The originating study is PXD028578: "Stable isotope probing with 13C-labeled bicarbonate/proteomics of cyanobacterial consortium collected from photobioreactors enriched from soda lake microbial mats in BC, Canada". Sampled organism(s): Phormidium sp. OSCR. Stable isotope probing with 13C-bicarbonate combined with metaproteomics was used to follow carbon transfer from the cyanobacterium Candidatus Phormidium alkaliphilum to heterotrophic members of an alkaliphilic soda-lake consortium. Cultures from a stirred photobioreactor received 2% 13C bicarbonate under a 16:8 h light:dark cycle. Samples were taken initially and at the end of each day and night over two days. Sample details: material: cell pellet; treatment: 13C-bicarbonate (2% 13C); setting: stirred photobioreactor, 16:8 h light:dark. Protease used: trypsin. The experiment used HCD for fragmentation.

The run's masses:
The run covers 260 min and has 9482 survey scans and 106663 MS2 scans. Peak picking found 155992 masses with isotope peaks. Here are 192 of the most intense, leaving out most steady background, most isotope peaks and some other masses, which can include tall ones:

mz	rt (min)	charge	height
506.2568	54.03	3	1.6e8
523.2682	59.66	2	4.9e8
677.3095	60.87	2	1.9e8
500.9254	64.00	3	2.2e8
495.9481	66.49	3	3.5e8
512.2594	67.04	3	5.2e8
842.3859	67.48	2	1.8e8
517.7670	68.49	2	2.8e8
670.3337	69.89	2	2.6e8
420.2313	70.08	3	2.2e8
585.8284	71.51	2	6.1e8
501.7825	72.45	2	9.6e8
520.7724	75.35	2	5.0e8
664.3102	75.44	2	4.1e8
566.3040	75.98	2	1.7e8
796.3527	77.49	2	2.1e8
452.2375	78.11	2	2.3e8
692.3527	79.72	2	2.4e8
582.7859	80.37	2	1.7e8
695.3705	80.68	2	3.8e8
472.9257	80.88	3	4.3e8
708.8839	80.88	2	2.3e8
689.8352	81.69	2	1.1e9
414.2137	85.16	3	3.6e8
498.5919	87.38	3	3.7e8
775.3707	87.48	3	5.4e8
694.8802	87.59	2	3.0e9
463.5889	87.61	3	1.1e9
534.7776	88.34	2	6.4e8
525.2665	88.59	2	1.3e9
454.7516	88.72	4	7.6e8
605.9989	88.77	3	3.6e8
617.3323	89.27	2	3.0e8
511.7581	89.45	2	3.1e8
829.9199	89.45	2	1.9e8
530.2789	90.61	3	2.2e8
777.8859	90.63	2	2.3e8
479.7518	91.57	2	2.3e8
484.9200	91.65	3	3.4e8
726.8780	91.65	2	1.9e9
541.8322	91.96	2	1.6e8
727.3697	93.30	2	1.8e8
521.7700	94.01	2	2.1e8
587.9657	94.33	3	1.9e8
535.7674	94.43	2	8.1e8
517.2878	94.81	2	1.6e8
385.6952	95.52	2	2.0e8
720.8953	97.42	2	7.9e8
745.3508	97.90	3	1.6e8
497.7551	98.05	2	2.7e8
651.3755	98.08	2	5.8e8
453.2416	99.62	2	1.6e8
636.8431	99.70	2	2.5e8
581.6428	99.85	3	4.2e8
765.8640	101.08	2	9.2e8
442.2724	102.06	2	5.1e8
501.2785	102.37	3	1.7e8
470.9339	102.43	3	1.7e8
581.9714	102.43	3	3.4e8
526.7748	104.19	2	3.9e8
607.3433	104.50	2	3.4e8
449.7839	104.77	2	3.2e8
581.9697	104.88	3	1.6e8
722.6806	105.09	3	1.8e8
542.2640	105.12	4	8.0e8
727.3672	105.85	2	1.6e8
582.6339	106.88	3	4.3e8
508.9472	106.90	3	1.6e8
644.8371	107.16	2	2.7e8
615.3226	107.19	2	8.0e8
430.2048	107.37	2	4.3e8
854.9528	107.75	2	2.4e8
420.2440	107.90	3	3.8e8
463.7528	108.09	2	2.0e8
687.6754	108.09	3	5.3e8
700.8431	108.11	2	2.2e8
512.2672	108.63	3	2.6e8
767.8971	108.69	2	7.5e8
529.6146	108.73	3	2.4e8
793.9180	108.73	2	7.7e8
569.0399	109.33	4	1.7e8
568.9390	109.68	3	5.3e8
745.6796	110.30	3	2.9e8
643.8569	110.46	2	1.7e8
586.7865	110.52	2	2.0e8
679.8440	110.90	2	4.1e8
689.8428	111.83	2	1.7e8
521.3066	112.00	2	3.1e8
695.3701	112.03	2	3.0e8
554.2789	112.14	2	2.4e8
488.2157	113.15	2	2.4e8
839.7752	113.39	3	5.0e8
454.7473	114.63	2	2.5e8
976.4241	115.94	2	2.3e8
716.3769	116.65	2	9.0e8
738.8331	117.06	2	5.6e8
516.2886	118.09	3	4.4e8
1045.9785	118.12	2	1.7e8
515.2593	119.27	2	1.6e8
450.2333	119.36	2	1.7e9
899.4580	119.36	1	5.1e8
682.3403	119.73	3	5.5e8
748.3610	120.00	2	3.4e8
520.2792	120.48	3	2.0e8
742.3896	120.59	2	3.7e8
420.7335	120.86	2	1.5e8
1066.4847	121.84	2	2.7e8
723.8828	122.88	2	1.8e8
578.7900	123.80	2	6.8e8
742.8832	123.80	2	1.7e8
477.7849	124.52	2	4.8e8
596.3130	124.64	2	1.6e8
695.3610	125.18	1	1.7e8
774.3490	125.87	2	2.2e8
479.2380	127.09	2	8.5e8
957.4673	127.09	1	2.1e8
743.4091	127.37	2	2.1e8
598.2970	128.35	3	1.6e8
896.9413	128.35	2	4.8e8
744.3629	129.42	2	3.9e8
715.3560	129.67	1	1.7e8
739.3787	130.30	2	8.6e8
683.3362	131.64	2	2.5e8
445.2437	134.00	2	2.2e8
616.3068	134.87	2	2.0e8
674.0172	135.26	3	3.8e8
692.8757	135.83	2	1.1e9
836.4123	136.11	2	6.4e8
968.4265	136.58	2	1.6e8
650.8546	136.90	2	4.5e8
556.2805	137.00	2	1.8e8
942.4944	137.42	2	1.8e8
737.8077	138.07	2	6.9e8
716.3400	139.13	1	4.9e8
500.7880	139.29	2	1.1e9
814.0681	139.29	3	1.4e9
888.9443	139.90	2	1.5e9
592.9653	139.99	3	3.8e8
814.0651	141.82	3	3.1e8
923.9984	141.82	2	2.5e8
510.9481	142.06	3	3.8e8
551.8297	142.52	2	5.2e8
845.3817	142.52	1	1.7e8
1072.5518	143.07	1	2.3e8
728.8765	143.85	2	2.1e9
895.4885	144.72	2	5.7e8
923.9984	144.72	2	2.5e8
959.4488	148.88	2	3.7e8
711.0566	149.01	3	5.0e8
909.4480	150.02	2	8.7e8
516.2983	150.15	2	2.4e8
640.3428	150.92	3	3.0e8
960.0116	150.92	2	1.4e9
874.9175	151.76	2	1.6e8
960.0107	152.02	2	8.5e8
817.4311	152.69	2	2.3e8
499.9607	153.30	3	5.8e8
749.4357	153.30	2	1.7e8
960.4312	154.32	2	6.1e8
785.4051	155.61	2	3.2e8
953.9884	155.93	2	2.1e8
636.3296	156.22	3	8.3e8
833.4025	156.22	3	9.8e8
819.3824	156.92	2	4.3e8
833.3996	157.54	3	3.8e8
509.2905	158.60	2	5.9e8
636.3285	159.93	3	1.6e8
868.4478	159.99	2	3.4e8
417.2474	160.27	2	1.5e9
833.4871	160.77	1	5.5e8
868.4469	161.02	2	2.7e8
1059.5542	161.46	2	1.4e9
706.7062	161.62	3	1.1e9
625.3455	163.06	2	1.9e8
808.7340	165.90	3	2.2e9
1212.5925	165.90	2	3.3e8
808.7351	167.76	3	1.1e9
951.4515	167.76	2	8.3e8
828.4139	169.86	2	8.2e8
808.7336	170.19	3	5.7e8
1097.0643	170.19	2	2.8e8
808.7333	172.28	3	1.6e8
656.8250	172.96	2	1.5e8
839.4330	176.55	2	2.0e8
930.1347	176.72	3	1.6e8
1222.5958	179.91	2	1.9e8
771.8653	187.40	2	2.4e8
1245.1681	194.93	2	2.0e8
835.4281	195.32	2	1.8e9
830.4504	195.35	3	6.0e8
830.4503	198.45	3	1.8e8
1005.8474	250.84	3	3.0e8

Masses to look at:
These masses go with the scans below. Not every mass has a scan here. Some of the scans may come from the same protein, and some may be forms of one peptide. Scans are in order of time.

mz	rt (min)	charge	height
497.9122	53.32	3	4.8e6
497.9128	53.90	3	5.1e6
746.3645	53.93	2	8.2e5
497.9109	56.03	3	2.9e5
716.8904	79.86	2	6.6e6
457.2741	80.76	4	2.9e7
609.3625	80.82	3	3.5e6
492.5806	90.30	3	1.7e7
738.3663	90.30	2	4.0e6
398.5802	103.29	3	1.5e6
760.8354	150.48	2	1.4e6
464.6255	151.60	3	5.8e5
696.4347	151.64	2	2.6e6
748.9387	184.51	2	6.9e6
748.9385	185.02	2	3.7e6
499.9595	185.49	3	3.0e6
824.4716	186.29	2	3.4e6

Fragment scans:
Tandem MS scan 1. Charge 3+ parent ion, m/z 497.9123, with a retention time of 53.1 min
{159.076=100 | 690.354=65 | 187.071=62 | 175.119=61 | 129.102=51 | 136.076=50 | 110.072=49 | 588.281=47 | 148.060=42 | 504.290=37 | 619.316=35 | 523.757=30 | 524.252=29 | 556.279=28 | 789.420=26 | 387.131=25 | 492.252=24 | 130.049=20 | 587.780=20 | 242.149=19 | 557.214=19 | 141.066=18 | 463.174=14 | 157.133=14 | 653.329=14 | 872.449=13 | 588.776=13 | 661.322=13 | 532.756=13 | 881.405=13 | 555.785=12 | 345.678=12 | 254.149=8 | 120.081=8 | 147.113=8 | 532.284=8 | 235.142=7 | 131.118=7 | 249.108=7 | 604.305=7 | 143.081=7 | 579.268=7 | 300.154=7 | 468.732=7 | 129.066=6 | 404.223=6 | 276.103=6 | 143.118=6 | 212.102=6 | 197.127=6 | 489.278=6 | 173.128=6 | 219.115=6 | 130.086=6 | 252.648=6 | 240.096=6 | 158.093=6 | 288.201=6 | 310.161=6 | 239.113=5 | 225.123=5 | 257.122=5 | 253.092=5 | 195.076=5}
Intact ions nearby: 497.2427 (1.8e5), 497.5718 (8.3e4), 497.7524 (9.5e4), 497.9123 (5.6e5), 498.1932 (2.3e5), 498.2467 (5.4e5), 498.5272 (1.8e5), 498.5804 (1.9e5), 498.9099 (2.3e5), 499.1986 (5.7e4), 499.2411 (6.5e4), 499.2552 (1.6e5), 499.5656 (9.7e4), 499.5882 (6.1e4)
Marked peaks: 175.12 -> y1, 504.29 -> y4, 252.65 -> y4++, 619.32 -> y5, 310.16 -> y5++, 690.35 -> y6, 345.68 -> y6++, 789.42 -> y7, 468.73 -> y8++, 532.76 -> y9++, 653.33 -> y11++, 187.07 -> b2, 300.15 -> b3, 556.28 -> b5, 158.09 -> y1-NH3, 523.76 -> y9-H2O++, 524.25 -> y9-NH3++, 587.78 -> y10-H2O++, 588.28 -> y10-NH3++, 159.08 -> a2, 242.15 -> int(LQ), 257.12 -> int(QQ), 276.10 -> int(QM(+15.99))
Ranked matches:
1) DALQQM(+15.99)VADSNKR - 0.99

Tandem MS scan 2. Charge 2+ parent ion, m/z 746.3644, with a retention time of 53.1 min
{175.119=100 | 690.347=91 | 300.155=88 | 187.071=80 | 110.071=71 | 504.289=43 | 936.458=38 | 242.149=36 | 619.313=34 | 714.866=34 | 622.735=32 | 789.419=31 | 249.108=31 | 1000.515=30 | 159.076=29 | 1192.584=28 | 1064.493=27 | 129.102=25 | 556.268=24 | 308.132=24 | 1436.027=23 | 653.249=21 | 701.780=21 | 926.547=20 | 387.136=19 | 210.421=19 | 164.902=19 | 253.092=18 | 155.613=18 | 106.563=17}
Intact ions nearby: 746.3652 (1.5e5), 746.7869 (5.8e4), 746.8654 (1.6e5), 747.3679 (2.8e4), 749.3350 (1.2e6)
Same neutral mass as scan 1, at another charge and at about the same time. Shared peaks include scan 1's b2, b3, b5, y1, y4, y5, y6 and y7.
Marked peaks: 175.12 -> y1, 504.29 -> y4, 619.31 -> y5, 690.35 -> y6, 789.42 -> y7, 936.46 -> y8, 1192.58 -> y10, 187.07 -> b2, 300.16 -> b3, 556.27 -> b5, 1000.52 -> y9-CH4SO, 159.08 -> a2, 242.15 -> int(LQ)
Ranked matches:
1) DALQQM(+15.99)VADSNKR - 0.99

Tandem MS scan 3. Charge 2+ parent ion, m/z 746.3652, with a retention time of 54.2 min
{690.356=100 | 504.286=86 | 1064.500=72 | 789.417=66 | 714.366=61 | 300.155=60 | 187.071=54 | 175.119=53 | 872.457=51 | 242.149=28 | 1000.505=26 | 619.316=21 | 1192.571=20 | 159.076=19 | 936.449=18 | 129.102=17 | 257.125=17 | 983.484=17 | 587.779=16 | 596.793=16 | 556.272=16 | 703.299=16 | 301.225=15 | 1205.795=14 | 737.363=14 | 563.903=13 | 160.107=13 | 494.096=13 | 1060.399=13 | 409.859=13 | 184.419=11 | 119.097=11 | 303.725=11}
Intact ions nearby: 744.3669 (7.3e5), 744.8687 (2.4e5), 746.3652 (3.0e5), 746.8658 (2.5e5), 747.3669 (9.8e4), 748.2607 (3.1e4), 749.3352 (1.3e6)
The same neutral mass as scan 1, in a different charge state. The peaks in common include scan 1's b2, b3, b5, y1, y4, y5, y6 and y7.
Marked peaks: 175.12 -> y1, 504.29 -> y4, 619.32 -> y5, 690.36 -> y6, 789.42 -> y7, 936.45 -> y8, 1064.50 -> y9, 1192.57 -> y10, 596.79 -> y10++, 187.07 -> b2, 300.16 -> b3, 556.27 -> b5, 703.30 -> b6, 872.46 -> y8-CH4SO, 587.78 -> y10-H2O++, 159.08 -> a2, 714.37 -> p-CH4SO++, 737.36 -> p-H2O++, 242.15 -> int(LQ), 257.13 -> int(QQ)
Ranked matches:
1) DALQQM(+15.99)VADSNKR - 0.99

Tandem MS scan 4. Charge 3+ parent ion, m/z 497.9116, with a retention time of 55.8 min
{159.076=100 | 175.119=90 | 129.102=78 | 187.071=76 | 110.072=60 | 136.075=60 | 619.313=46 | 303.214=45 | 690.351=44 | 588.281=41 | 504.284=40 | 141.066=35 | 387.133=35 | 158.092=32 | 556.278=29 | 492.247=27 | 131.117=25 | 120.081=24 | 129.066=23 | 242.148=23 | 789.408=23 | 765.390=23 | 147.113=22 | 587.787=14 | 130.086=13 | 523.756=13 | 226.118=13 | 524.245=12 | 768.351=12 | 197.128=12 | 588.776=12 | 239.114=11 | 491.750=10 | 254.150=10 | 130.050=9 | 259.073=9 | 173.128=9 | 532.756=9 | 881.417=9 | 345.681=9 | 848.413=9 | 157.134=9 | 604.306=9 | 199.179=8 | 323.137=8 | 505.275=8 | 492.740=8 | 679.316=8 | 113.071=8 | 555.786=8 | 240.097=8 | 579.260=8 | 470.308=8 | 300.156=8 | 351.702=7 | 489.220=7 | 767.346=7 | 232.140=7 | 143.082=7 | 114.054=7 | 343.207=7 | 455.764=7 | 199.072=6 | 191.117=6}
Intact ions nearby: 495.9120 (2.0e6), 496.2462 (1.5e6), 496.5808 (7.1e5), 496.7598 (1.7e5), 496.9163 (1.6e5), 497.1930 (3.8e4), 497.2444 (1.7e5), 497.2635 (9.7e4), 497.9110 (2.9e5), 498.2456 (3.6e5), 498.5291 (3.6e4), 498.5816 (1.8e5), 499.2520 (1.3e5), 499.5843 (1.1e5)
The same neutral mass as scan 2, in a different charge state, but 3 min later. Shared peaks include scan 2's b2, b3, b5, y1, y4, y5, y6 and y7.
Marked peaks: 175.12 -> y1, 303.21 -> y2, 504.28 -> y4, 619.31 -> y5, 690.35 -> y6, 345.68 -> y6++, 789.41 -> y7, 532.76 -> y9++, 187.07 -> b2, 300.16 -> b3, 556.28 -> b5, 158.09 -> y1-NH3, 523.76 -> y9-H2O++, 524.25 -> y9-NH3++, 587.79 -> y10-H2O++, 588.28 -> y10-NH3++, 159.08 -> a2, 242.15 -> int(LQ)
Ranked matches:
1) DALQQM(+15.99)VADSNKR - 0.99

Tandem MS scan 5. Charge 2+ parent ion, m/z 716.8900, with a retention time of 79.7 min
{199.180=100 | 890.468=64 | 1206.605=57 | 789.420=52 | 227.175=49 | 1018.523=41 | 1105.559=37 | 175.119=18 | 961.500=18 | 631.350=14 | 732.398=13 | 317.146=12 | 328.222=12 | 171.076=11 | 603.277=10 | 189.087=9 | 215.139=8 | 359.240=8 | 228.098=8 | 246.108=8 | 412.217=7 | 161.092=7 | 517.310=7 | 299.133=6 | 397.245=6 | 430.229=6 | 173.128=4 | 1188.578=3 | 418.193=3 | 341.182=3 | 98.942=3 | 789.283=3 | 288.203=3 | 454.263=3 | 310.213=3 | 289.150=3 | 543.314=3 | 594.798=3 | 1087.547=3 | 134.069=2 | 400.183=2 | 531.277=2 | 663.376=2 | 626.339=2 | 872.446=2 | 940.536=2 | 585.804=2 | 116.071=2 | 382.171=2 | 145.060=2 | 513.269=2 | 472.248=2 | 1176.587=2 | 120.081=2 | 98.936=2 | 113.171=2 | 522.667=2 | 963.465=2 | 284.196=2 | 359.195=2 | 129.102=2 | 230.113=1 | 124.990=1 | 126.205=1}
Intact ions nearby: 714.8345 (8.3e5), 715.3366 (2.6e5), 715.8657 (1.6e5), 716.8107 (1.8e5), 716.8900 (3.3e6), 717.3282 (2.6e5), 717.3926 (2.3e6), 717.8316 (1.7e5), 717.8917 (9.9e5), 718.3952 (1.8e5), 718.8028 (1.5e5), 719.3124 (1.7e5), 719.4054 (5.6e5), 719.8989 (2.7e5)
Marked peaks: 175.12 -> y1, 288.20 -> y2, 359.24 -> y3, 517.31 -> y5, 631.35 -> y6, 732.40 -> y7, 789.42 -> y8, 890.47 -> y9, 961.50 -> y10, 1018.52 -> y11, 1105.56 -> y12, 1206.61 -> y13, 227.18 -> b2, 328.22 -> b3, 543.31 -> b6, 472.25 -> y10-H2O++, 1087.55 -> y12-H2O, 594.80 -> y13-H2O++, 310.21 -> b3-H2O, 397.25 -> b4-H2O, 454.26 -> b5-H2O, 199.18 -> a2, 145.06 -> int(SG), 161.09 -> int(TS-CO), 171.08 -> int(TS-H2O), 189.09 -> int(TS), 215.14 -> int(IT), 228.10 -> int(TSG-H2O), 230.11 -> int(GAT), 246.11 -> int(TSG), 317.15 -> int(TSGA), 359.20 -> int(ITSG)
Ranked matches:
1) LITSGATGTNSAAIR - 0.99
Protein: DNA recombination-mediator protein A (Osc7112_3674, K9VJB2, Phormidium nigroviride)

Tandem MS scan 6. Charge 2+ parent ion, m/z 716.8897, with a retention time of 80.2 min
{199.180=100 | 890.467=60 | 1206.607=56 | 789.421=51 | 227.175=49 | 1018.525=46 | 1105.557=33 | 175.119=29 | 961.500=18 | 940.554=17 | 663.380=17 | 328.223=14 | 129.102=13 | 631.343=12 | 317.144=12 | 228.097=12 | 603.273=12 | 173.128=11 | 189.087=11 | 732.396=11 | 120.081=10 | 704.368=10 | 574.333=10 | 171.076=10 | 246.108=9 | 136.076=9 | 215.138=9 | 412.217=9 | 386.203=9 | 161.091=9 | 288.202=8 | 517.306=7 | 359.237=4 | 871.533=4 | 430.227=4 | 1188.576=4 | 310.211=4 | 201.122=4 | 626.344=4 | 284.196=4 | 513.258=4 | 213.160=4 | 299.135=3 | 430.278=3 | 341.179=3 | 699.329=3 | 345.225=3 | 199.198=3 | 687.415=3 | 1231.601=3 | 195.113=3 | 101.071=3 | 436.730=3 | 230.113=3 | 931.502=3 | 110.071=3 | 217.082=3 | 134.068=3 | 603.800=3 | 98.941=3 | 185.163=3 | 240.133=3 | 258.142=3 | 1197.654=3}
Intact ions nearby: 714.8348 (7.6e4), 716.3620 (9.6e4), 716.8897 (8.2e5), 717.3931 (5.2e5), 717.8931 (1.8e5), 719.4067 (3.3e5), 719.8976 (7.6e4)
The same precursor as scan 5. The peaks in common include scan 5's y6, y7, y8, y9, y10, y11, y12 and y13.
Marked peaks: 175.12 -> y1, 288.20 -> y2, 359.24 -> y3, 430.28 -> y4, 517.31 -> y5, 631.34 -> y6, 732.40 -> y7, 789.42 -> y8, 890.47 -> y9, 961.50 -> y10, 1018.53 -> y11, 1105.56 -> y12, 1206.61 -> y13, 603.80 -> y13++, 227.18 -> b2, 328.22 -> b3, 386.20 -> y8-H2O++, 436.73 -> y9-H2O++, 1188.58 -> y13-H2O, 310.21 -> b3-H2O, 626.34 -> b7-H2O, 199.18 -> a2, 161.09 -> int(TS-CO), 171.08 -> int(TS-H2O), 189.09 -> int(TS), 215.14 -> int(IT), 228.10 -> int(TSG-H2O), 230.11 -> int(GAT), 246.11 -> int(TSG), 317.14 -> int(TSGA)
Ranked matches:
1) LITSGATGTNSAAIR - 0.99
Protein: DNA recombination-mediator protein A (Osc7112_3674, K9VJB2, Phormidium nigroviride)

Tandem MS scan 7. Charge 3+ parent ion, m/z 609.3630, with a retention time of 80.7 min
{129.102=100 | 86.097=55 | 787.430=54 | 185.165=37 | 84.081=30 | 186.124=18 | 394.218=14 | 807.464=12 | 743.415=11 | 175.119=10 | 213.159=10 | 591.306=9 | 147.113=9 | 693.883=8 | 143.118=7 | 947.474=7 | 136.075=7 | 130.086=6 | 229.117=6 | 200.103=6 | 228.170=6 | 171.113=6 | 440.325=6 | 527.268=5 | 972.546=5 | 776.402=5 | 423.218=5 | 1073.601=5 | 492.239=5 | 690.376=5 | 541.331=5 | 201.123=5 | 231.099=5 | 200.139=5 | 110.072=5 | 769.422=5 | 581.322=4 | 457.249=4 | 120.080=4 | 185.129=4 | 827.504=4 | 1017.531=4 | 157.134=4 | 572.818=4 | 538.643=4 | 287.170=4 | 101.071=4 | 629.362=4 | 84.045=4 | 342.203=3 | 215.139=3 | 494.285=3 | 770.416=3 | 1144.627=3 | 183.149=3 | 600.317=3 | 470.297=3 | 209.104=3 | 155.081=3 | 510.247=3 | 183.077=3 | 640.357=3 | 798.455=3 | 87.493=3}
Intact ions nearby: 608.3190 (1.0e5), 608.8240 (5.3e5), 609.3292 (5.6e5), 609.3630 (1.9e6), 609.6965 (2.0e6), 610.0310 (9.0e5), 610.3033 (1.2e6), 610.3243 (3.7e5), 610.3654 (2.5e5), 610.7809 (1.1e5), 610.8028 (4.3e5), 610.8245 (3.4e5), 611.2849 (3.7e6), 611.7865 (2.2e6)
Marked peaks: 147.11 -> y1, 690.38 -> y7, 787.43 -> y8, 394.22 -> y8++, 972.55 -> y10, 1073.60 -> y11, 1144.63 -> y12, 572.82 -> y12++, 629.36 -> y13++, 693.88 -> y14++, 743.42 -> y15++, 807.46 -> y16++, 538.64 -> y16+++, 213.16 -> b2, 440.33 -> b4, 129.10 -> y1-H2O, 130.09 -> y1-NH3, 201.12 -> y4-NH3++, 769.42 -> y8-H2O, 798.46 -> y16-H2O++, 185.17 -> a2, 143.12 -> int(GL-CO), 155.08 -> int(PG), 157.13 -> int(LA-CO), 171.11 -> int(GL), 185.13 -> int(LA), 186.12 -> int(GK), 228.17 -> int(VK), 229.12 -> int(VE), 287.17 -> int(TGK), 342.20 -> int(VEL), 470.30 -> int(KVEL), 84.05 -> immonium E-H2O, 84.08 -> immonium K-NH3, 86.10 -> immonium L/I
Ranked matches:
1) IVKVELATGKPGTNTGLK - 0.99

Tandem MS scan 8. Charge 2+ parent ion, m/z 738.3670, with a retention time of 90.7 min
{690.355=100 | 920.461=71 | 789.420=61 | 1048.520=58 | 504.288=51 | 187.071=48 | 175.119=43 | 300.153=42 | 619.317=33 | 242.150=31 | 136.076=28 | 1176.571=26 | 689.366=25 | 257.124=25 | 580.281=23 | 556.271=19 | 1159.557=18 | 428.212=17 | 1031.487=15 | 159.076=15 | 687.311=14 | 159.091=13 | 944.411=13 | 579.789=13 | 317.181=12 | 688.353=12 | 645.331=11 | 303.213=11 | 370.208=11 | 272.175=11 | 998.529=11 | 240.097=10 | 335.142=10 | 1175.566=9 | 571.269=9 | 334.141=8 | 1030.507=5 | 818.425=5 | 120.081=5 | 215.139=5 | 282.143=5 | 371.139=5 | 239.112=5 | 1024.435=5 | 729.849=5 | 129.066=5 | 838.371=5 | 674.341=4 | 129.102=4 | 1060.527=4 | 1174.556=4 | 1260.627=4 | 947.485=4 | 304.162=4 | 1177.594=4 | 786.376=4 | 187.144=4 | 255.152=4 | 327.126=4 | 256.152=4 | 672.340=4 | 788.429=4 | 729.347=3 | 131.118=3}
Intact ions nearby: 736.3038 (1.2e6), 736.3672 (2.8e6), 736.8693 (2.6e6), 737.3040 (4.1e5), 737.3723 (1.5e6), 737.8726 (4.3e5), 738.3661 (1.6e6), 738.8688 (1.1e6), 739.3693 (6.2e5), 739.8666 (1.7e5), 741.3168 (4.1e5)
Against scan 4, this peptide measures about 15.99 Da lighter. Recurring here: that scan's b3, b5, y1, y2, y4, y5, y6 and y7.
Marked peaks: 175.12 -> y1, 303.21 -> y2, 504.29 -> y4, 619.32 -> y5, 690.36 -> y6, 789.42 -> y7, 920.46 -> y8, 1048.52 -> y9, 1176.57 -> y10, 645.33 -> y11++, 187.07 -> b2, 300.15 -> b3, 428.21 -> b4, 556.27 -> b5, 687.31 -> b6, 786.38 -> b7, 672.34 -> y6-H2O, 1030.51 -> y9-H2O, 1031.49 -> y9-NH3, 1159.56 -> y10-NH3, 579.79 -> y10-H2O++, 580.28 -> y10-NH3++, 282.14 -> b3-H2O, 159.08 -> a2, 729.85 -> p-NH3++, 242.15 -> int(LQ), 257.12 -> int(QQ), 370.21 -> int(LQQ)
Ranked matches:
1) DALQQMVADSNKR - 0.99

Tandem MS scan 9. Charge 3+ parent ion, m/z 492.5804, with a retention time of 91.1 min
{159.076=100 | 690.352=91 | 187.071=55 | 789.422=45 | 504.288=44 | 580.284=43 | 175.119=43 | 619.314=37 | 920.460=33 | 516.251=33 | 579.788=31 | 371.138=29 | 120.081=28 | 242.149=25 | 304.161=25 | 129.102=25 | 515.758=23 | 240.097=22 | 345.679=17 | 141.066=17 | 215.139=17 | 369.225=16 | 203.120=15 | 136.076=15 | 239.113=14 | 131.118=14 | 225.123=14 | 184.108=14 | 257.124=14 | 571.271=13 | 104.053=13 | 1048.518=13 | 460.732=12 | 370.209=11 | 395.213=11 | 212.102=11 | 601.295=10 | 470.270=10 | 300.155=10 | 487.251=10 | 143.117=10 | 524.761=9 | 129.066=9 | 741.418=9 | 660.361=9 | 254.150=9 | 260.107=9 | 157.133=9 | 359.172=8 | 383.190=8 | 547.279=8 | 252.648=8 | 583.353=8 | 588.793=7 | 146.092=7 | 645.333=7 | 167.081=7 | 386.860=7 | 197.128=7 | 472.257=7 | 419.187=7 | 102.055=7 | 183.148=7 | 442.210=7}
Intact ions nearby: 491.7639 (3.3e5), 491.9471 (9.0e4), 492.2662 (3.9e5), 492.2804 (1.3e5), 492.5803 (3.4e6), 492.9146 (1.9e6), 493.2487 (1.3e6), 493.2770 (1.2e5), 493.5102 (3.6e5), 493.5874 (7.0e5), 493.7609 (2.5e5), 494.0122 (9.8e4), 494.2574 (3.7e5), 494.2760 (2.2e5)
The same neutral mass as scan 8, at another charge and at about the same time. Shared peaks include that scan's y1, y4, y5, y6, y7, y8, y9 and y11++.
Marked peaks: 175.12 -> y1, 504.29 -> y4, 252.65 -> y4++, 619.31 -> y5, 690.35 -> y6, 345.68 -> y6++, 789.42 -> y7, 395.21 -> y7++, 920.46 -> y8, 460.73 -> y8++, 1048.52 -> y9, 524.76 -> y9++, 588.79 -> y10++, 645.33 -> y11++, 187.07 -> b2, 300.16 -> b3, 515.76 -> y9-H2O++, 516.25 -> y9-NH3++, 579.79 -> y10-H2O++, 580.28 -> y10-NH3++, 159.08 -> a2, 242.15 -> int(LQ), 257.12 -> int(QQ), 260.11 -> int(QM), 359.17 -> int(QMV), 370.21 -> int(LQQ), 104.05 -> immonium M
Ranked matches:
1) DALQQMVADSNKR - 0.99

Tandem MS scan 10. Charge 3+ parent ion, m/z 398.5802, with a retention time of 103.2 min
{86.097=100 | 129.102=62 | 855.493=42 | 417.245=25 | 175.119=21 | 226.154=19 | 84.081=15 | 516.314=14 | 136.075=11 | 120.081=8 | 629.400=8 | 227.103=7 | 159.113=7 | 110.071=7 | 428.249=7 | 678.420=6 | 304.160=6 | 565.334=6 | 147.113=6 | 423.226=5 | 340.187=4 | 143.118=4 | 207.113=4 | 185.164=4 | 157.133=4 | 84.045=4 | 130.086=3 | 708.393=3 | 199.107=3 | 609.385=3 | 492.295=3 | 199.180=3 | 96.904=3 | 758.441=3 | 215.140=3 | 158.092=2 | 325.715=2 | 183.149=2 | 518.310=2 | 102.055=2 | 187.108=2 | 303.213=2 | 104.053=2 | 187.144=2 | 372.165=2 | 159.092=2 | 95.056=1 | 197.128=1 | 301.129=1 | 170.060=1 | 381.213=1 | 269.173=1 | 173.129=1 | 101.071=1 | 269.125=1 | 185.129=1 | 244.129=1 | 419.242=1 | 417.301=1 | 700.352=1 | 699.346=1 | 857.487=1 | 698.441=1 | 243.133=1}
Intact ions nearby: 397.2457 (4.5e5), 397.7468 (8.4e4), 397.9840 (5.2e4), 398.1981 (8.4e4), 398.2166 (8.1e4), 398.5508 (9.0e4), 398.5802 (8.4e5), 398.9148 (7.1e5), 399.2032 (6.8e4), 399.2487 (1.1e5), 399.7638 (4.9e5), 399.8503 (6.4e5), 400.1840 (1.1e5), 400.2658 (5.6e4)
Marked peaks: 175.12 -> y1, 304.16 -> y2, 417.25 -> y3, 516.31 -> y4, 629.40 -> y5, 758.44 -> y6, 855.49 -> y7, 428.25 -> y7++, 492.30 -> y8++, 565.33 -> b5, 678.42 -> b6, 158.09 -> y1-NH3, 419.24 -> y7-H2O++, 183.15 -> a2, 199.11 -> int(PE-CO), 215.14 -> int(EI-CO), 226.15 -> int(PK), 227.10 -> int(PE), 243.13 -> int(EI), 340.19 -> int(PEI), 84.05 -> immonium E-H2O, 84.08 -> immonium K-NH3, 86.10 -> immonium L/I, 102.06 -> immonium E
Ranked matches:
1) LPKPEIVIER - 0.99

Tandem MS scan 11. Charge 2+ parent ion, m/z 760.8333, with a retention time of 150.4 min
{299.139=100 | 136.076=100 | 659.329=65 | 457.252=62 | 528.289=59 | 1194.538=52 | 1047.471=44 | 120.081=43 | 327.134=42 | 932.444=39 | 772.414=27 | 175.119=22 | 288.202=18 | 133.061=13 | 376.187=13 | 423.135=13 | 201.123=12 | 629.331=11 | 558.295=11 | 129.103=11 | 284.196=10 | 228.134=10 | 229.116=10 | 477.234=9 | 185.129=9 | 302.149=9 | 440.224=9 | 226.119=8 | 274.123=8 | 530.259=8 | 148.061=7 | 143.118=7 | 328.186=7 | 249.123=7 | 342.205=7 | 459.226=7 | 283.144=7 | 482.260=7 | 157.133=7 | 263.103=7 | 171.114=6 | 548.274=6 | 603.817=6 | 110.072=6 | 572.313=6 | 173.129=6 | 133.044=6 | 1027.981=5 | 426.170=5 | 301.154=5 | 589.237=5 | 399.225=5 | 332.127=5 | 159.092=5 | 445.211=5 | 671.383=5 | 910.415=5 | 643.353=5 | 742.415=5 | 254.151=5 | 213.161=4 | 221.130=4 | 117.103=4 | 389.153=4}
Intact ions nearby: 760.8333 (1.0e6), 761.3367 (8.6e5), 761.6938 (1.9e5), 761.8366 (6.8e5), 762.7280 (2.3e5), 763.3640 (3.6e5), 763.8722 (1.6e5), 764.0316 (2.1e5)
Marked peaks: 175.12 -> y1, 457.25 -> y4, 528.29 -> y5, 659.33 -> y6, 772.41 -> y7, 932.44 -> y8, 1047.47 -> y9, 1194.54 -> y10, 327.13 -> b2, 440.22 -> y4-NH3, 299.14 -> a2, 263.10 -> int(FD), 274.12 -> int(C(+57.02)L), 423.14 -> int(FDC(+57.02)), 120.08 -> immonium F, 133.04 -> immonium C(cam), 136.08 -> immonium Y
Ranked matches:
1) YYFDC(+57.02)LMAPNAR - 0.99

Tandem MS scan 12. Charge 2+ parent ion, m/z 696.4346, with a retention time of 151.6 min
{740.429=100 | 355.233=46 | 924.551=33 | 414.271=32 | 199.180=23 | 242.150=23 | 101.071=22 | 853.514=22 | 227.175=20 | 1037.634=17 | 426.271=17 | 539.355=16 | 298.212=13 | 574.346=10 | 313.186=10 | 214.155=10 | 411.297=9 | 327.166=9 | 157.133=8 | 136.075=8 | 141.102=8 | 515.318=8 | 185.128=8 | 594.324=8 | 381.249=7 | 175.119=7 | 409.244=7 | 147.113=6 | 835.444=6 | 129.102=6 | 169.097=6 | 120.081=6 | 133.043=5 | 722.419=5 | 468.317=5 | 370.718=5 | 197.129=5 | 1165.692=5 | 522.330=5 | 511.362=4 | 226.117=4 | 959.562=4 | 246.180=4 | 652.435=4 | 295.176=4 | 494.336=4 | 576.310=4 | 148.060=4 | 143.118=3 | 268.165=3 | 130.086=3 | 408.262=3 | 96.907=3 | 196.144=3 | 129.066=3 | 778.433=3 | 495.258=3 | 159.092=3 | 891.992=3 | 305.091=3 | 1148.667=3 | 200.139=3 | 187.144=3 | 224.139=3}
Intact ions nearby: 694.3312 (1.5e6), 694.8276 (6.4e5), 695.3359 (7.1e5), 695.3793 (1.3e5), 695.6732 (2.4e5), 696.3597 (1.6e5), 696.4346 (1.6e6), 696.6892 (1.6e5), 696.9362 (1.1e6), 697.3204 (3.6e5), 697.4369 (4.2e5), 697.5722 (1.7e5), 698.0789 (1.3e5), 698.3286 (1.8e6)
Marked peaks: 147.11 -> y1, 246.18 -> y2, 414.27 -> y4, 515.32 -> y5, 740.43 -> y7, 370.72 -> y7++, 853.51 -> y8, 924.55 -> y9, 1037.63 -> y10, 1165.69 -> y11, 227.18 -> b2, 355.23 -> b3, 468.32 -> b4, 539.36 -> b5, 652.44 -> b6, 129.10 -> y1-H2O, 130.09 -> y1-NH3, 313.19 -> y6-H2O++, 722.42 -> y7-H2O, 1148.67 -> y11-NH3, 574.35 -> y11-H2O++, 522.33 -> b5-NH3, 199.18 -> a2, 511.36 -> a5, 141.10 -> int(PA-CO), 157.13 -> int(IA-CO), 169.10 -> int(PA), 185.13 -> int(IA), 214.16 -> int(LQ-CO), 226.12 -> int(PQ), 242.15 -> int(LQ), 268.17 -> int(PAV), 298.21 -> int(IAI), 327.17 -> int(PQT), 426.27 -> int(LQIA), 495.26 -> int(PQTPA), 594.32 -> int(PQTPAV), 101.07 -> immonium Q
Ranked matches:
1) ILQIAIPQTPAVK - 0.99

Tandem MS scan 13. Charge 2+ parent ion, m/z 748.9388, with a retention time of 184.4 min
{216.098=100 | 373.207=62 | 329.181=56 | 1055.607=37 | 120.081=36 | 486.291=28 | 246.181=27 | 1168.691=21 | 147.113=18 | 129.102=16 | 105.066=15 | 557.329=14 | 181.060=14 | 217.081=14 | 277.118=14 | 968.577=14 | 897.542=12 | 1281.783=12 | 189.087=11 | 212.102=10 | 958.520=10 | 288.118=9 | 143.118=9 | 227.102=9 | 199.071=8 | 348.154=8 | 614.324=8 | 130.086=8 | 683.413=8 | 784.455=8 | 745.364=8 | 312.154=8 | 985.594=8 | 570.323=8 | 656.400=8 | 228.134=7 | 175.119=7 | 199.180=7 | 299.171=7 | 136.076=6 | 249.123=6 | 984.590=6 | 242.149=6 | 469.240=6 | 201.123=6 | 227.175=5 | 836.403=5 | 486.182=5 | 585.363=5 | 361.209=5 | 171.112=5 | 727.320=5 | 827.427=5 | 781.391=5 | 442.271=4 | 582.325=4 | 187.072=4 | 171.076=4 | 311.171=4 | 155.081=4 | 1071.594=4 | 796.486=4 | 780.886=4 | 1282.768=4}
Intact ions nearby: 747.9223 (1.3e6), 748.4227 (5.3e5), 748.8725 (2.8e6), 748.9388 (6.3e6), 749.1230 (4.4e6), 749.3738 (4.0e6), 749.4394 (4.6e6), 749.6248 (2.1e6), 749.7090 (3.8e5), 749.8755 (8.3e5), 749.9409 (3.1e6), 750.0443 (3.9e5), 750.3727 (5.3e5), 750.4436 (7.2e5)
Marked peaks: 147.11 -> y1, 373.21 -> y3, 486.29 -> y4, 585.36 -> y5, 656.40 -> y6, 784.46 -> y7, 897.54 -> y8, 968.58 -> y9, 1055.61 -> y10, 1168.69 -> y11, 1281.78 -> y12, 216.10 -> b2, 329.18 -> b3, 129.10 -> y1-H2O, 130.09 -> y1-NH3, 199.07 -> b2-NH3, 311.17 -> b3-H2O, 312.15 -> b3-NH3, 582.33 -> b6-H2O, 143.12 -> int(AV-CO), 171.11 -> int(AV), 199.18 -> int(LL-CO), 201.12 -> int(LS), 227.10 -> int(PE), 227.18 -> int(LL), 242.15 -> int(QL), 299.17 -> int(QAV)
Ranked matches:
1) SQLLSAIQAVLPEK - 0.99

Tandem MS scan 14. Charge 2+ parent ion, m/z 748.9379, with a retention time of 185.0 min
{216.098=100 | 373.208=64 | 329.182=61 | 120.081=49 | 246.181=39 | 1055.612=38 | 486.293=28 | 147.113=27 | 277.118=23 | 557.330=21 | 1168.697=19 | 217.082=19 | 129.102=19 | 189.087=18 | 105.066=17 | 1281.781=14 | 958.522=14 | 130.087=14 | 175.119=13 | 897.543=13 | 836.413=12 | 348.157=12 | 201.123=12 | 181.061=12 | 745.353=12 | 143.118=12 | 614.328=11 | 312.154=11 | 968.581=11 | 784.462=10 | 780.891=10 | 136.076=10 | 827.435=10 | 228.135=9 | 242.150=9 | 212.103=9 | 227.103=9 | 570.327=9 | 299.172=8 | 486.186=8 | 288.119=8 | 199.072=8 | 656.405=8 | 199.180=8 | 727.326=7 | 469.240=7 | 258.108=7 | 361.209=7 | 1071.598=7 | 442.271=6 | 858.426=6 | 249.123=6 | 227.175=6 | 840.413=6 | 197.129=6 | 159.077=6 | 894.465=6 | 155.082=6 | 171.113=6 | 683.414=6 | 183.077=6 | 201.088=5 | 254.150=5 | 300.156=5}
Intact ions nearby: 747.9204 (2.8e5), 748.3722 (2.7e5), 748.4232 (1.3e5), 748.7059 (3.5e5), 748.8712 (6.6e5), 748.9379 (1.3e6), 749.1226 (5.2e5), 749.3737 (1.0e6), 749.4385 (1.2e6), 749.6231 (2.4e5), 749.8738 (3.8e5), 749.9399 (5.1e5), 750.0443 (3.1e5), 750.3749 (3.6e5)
Same precursor as scan 13. The peaks in common include that scan's y4, y6, y7, y8, y9, y10, y11 and y12.
Marked peaks: 147.11 -> y1, 373.21 -> y3, 486.29 -> y4, 656.41 -> y6, 784.46 -> y7, 897.54 -> y8, 968.58 -> y9, 1055.61 -> y10, 1168.70 -> y11, 1281.78 -> y12, 216.10 -> b2, 329.18 -> b3, 442.27 -> b4, 129.10 -> y1-H2O, 130.09 -> y1-NH3, 199.07 -> b2-NH3, 312.15 -> b3-NH3, 143.12 -> int(AV-CO), 159.08 -> int(SA), 171.11 -> int(AV), 199.18 -> int(LL-CO), 201.12 -> int(LS), 227.10 -> int(PE), 227.18 -> int(LL), 242.15 -> int(QL), 299.17 -> int(QAV)
Ranked matches:
1) SQLLSAIQAVLPEK - 0.98

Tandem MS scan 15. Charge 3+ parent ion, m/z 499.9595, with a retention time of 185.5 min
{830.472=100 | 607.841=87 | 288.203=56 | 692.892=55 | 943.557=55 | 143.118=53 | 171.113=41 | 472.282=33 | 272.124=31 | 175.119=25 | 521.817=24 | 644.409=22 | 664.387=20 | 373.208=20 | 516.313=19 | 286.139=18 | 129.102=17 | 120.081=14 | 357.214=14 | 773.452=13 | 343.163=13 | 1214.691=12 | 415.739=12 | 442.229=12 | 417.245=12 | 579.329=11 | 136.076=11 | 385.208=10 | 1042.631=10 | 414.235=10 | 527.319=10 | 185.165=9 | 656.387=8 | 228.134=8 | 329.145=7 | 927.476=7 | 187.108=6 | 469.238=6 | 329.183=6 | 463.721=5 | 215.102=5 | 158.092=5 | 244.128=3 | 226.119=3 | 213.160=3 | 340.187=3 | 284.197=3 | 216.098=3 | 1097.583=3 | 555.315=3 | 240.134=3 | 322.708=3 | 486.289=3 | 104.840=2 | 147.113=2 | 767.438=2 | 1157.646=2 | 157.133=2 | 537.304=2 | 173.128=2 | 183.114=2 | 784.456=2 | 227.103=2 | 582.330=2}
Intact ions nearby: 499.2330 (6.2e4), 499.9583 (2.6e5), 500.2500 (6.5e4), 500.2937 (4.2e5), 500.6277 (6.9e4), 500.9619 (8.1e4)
Marked peaks: 147.11 -> y1, 373.21 -> y3, 187.11 -> y3++, 486.29 -> y4, 656.39 -> y6, 784.46 -> y7, 216.10 -> b2, 329.18 -> b3, 129.10 -> y1-H2O, 767.44 -> y7-NH3, 582.33 -> b6-H2O
Ranked matches:
1) SQLLSAIQAVLPEK with an M+1 precursor - 0.55

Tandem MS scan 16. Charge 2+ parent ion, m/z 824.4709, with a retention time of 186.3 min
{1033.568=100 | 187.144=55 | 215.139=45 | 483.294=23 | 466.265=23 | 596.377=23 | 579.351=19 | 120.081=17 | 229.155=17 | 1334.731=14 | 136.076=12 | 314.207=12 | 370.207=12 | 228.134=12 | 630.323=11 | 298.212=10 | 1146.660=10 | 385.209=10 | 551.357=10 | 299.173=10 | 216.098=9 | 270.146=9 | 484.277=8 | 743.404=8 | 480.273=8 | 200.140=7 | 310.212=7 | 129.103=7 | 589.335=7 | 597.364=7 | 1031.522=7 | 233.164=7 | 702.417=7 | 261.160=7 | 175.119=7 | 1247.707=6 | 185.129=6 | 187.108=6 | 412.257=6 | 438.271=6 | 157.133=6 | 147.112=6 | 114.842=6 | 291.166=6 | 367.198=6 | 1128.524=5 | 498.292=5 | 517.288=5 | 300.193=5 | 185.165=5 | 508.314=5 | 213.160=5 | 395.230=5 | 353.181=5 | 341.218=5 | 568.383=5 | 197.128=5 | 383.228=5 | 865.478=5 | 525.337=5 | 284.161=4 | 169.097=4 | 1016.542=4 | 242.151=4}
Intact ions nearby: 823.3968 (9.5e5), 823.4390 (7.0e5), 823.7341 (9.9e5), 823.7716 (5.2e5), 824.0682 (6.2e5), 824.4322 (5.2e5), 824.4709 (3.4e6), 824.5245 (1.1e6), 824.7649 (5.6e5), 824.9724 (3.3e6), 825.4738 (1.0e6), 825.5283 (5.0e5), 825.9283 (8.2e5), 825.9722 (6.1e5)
Marked peaks: 147.11 -> y1, 291.17 -> y3, 589.34 -> y6, 702.42 -> y7, 865.48 -> y8, 1033.57 -> y10, 517.29 -> y10++, 1146.66 -> y11, 1247.71 -> y12, 1334.73 -> y13, 215.14 -> b2, 314.21 -> b3, 129.10 -> y1-H2O, 187.11 -> y2-NH3, 1016.54 -> y10-NH3, 197.13 -> b2-H2O, 383.23 -> b4-H2O, 484.28 -> b5-H2O, 597.36 -> b6-H2O, 187.14 -> a2, 157.13 -> int(AL-CO), 169.10 -> int(PA), 185.13 -> int(AL), 185.17 -> int(LV-CO), 200.14 -> int(LN-CO), 213.16 -> int(LV), 228.13 -> int(LN), 299.17 -> int(LNA), 300.19 -> int(LVS), 412.26 -> int(LNAL), 630.32 -> int(PAYLNA), 136.08 -> immonium Y
Ranked matches:
1) TLVSTLPAYLNALSGK - 0.99

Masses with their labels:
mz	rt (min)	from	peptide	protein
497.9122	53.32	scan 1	DALQQM(+15.99)VADSNKR	-
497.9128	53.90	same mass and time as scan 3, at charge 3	DALQQM(+15.99)VADSNKR	-
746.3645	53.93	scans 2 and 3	DALQQM(+15.99)VADSNKR	-
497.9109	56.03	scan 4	DALQQM(+15.99)VADSNKR	-
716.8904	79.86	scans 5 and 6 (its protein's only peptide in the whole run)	LITSGATGTNSAAIR	DNA recombination-mediator protein A (K9VJB2) (rests on one peptide)
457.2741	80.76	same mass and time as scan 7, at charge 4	IVKVELATGKPGTNTGLK	-
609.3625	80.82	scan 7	IVKVELATGKPGTNTGLK	-
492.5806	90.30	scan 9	DALQQMVADSNKR	-
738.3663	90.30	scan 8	DALQQMVADSNKR	-
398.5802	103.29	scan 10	LPKPEIVIER	-
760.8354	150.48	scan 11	YYFDC(+57.02)LMAPNAR	-
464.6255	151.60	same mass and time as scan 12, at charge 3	ILQIAIPQTPAVK	-
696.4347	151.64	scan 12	ILQIAIPQTPAVK	-
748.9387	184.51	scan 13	SQLLSAIQAVLPEK	-
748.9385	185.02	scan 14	SQLLSAIQAVLPEK	-
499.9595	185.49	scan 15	SQLLSAIQAVLPEK with an M+1 precursor (uncertain)	-
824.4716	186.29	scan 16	TLVSTLPAYLNALSGK	-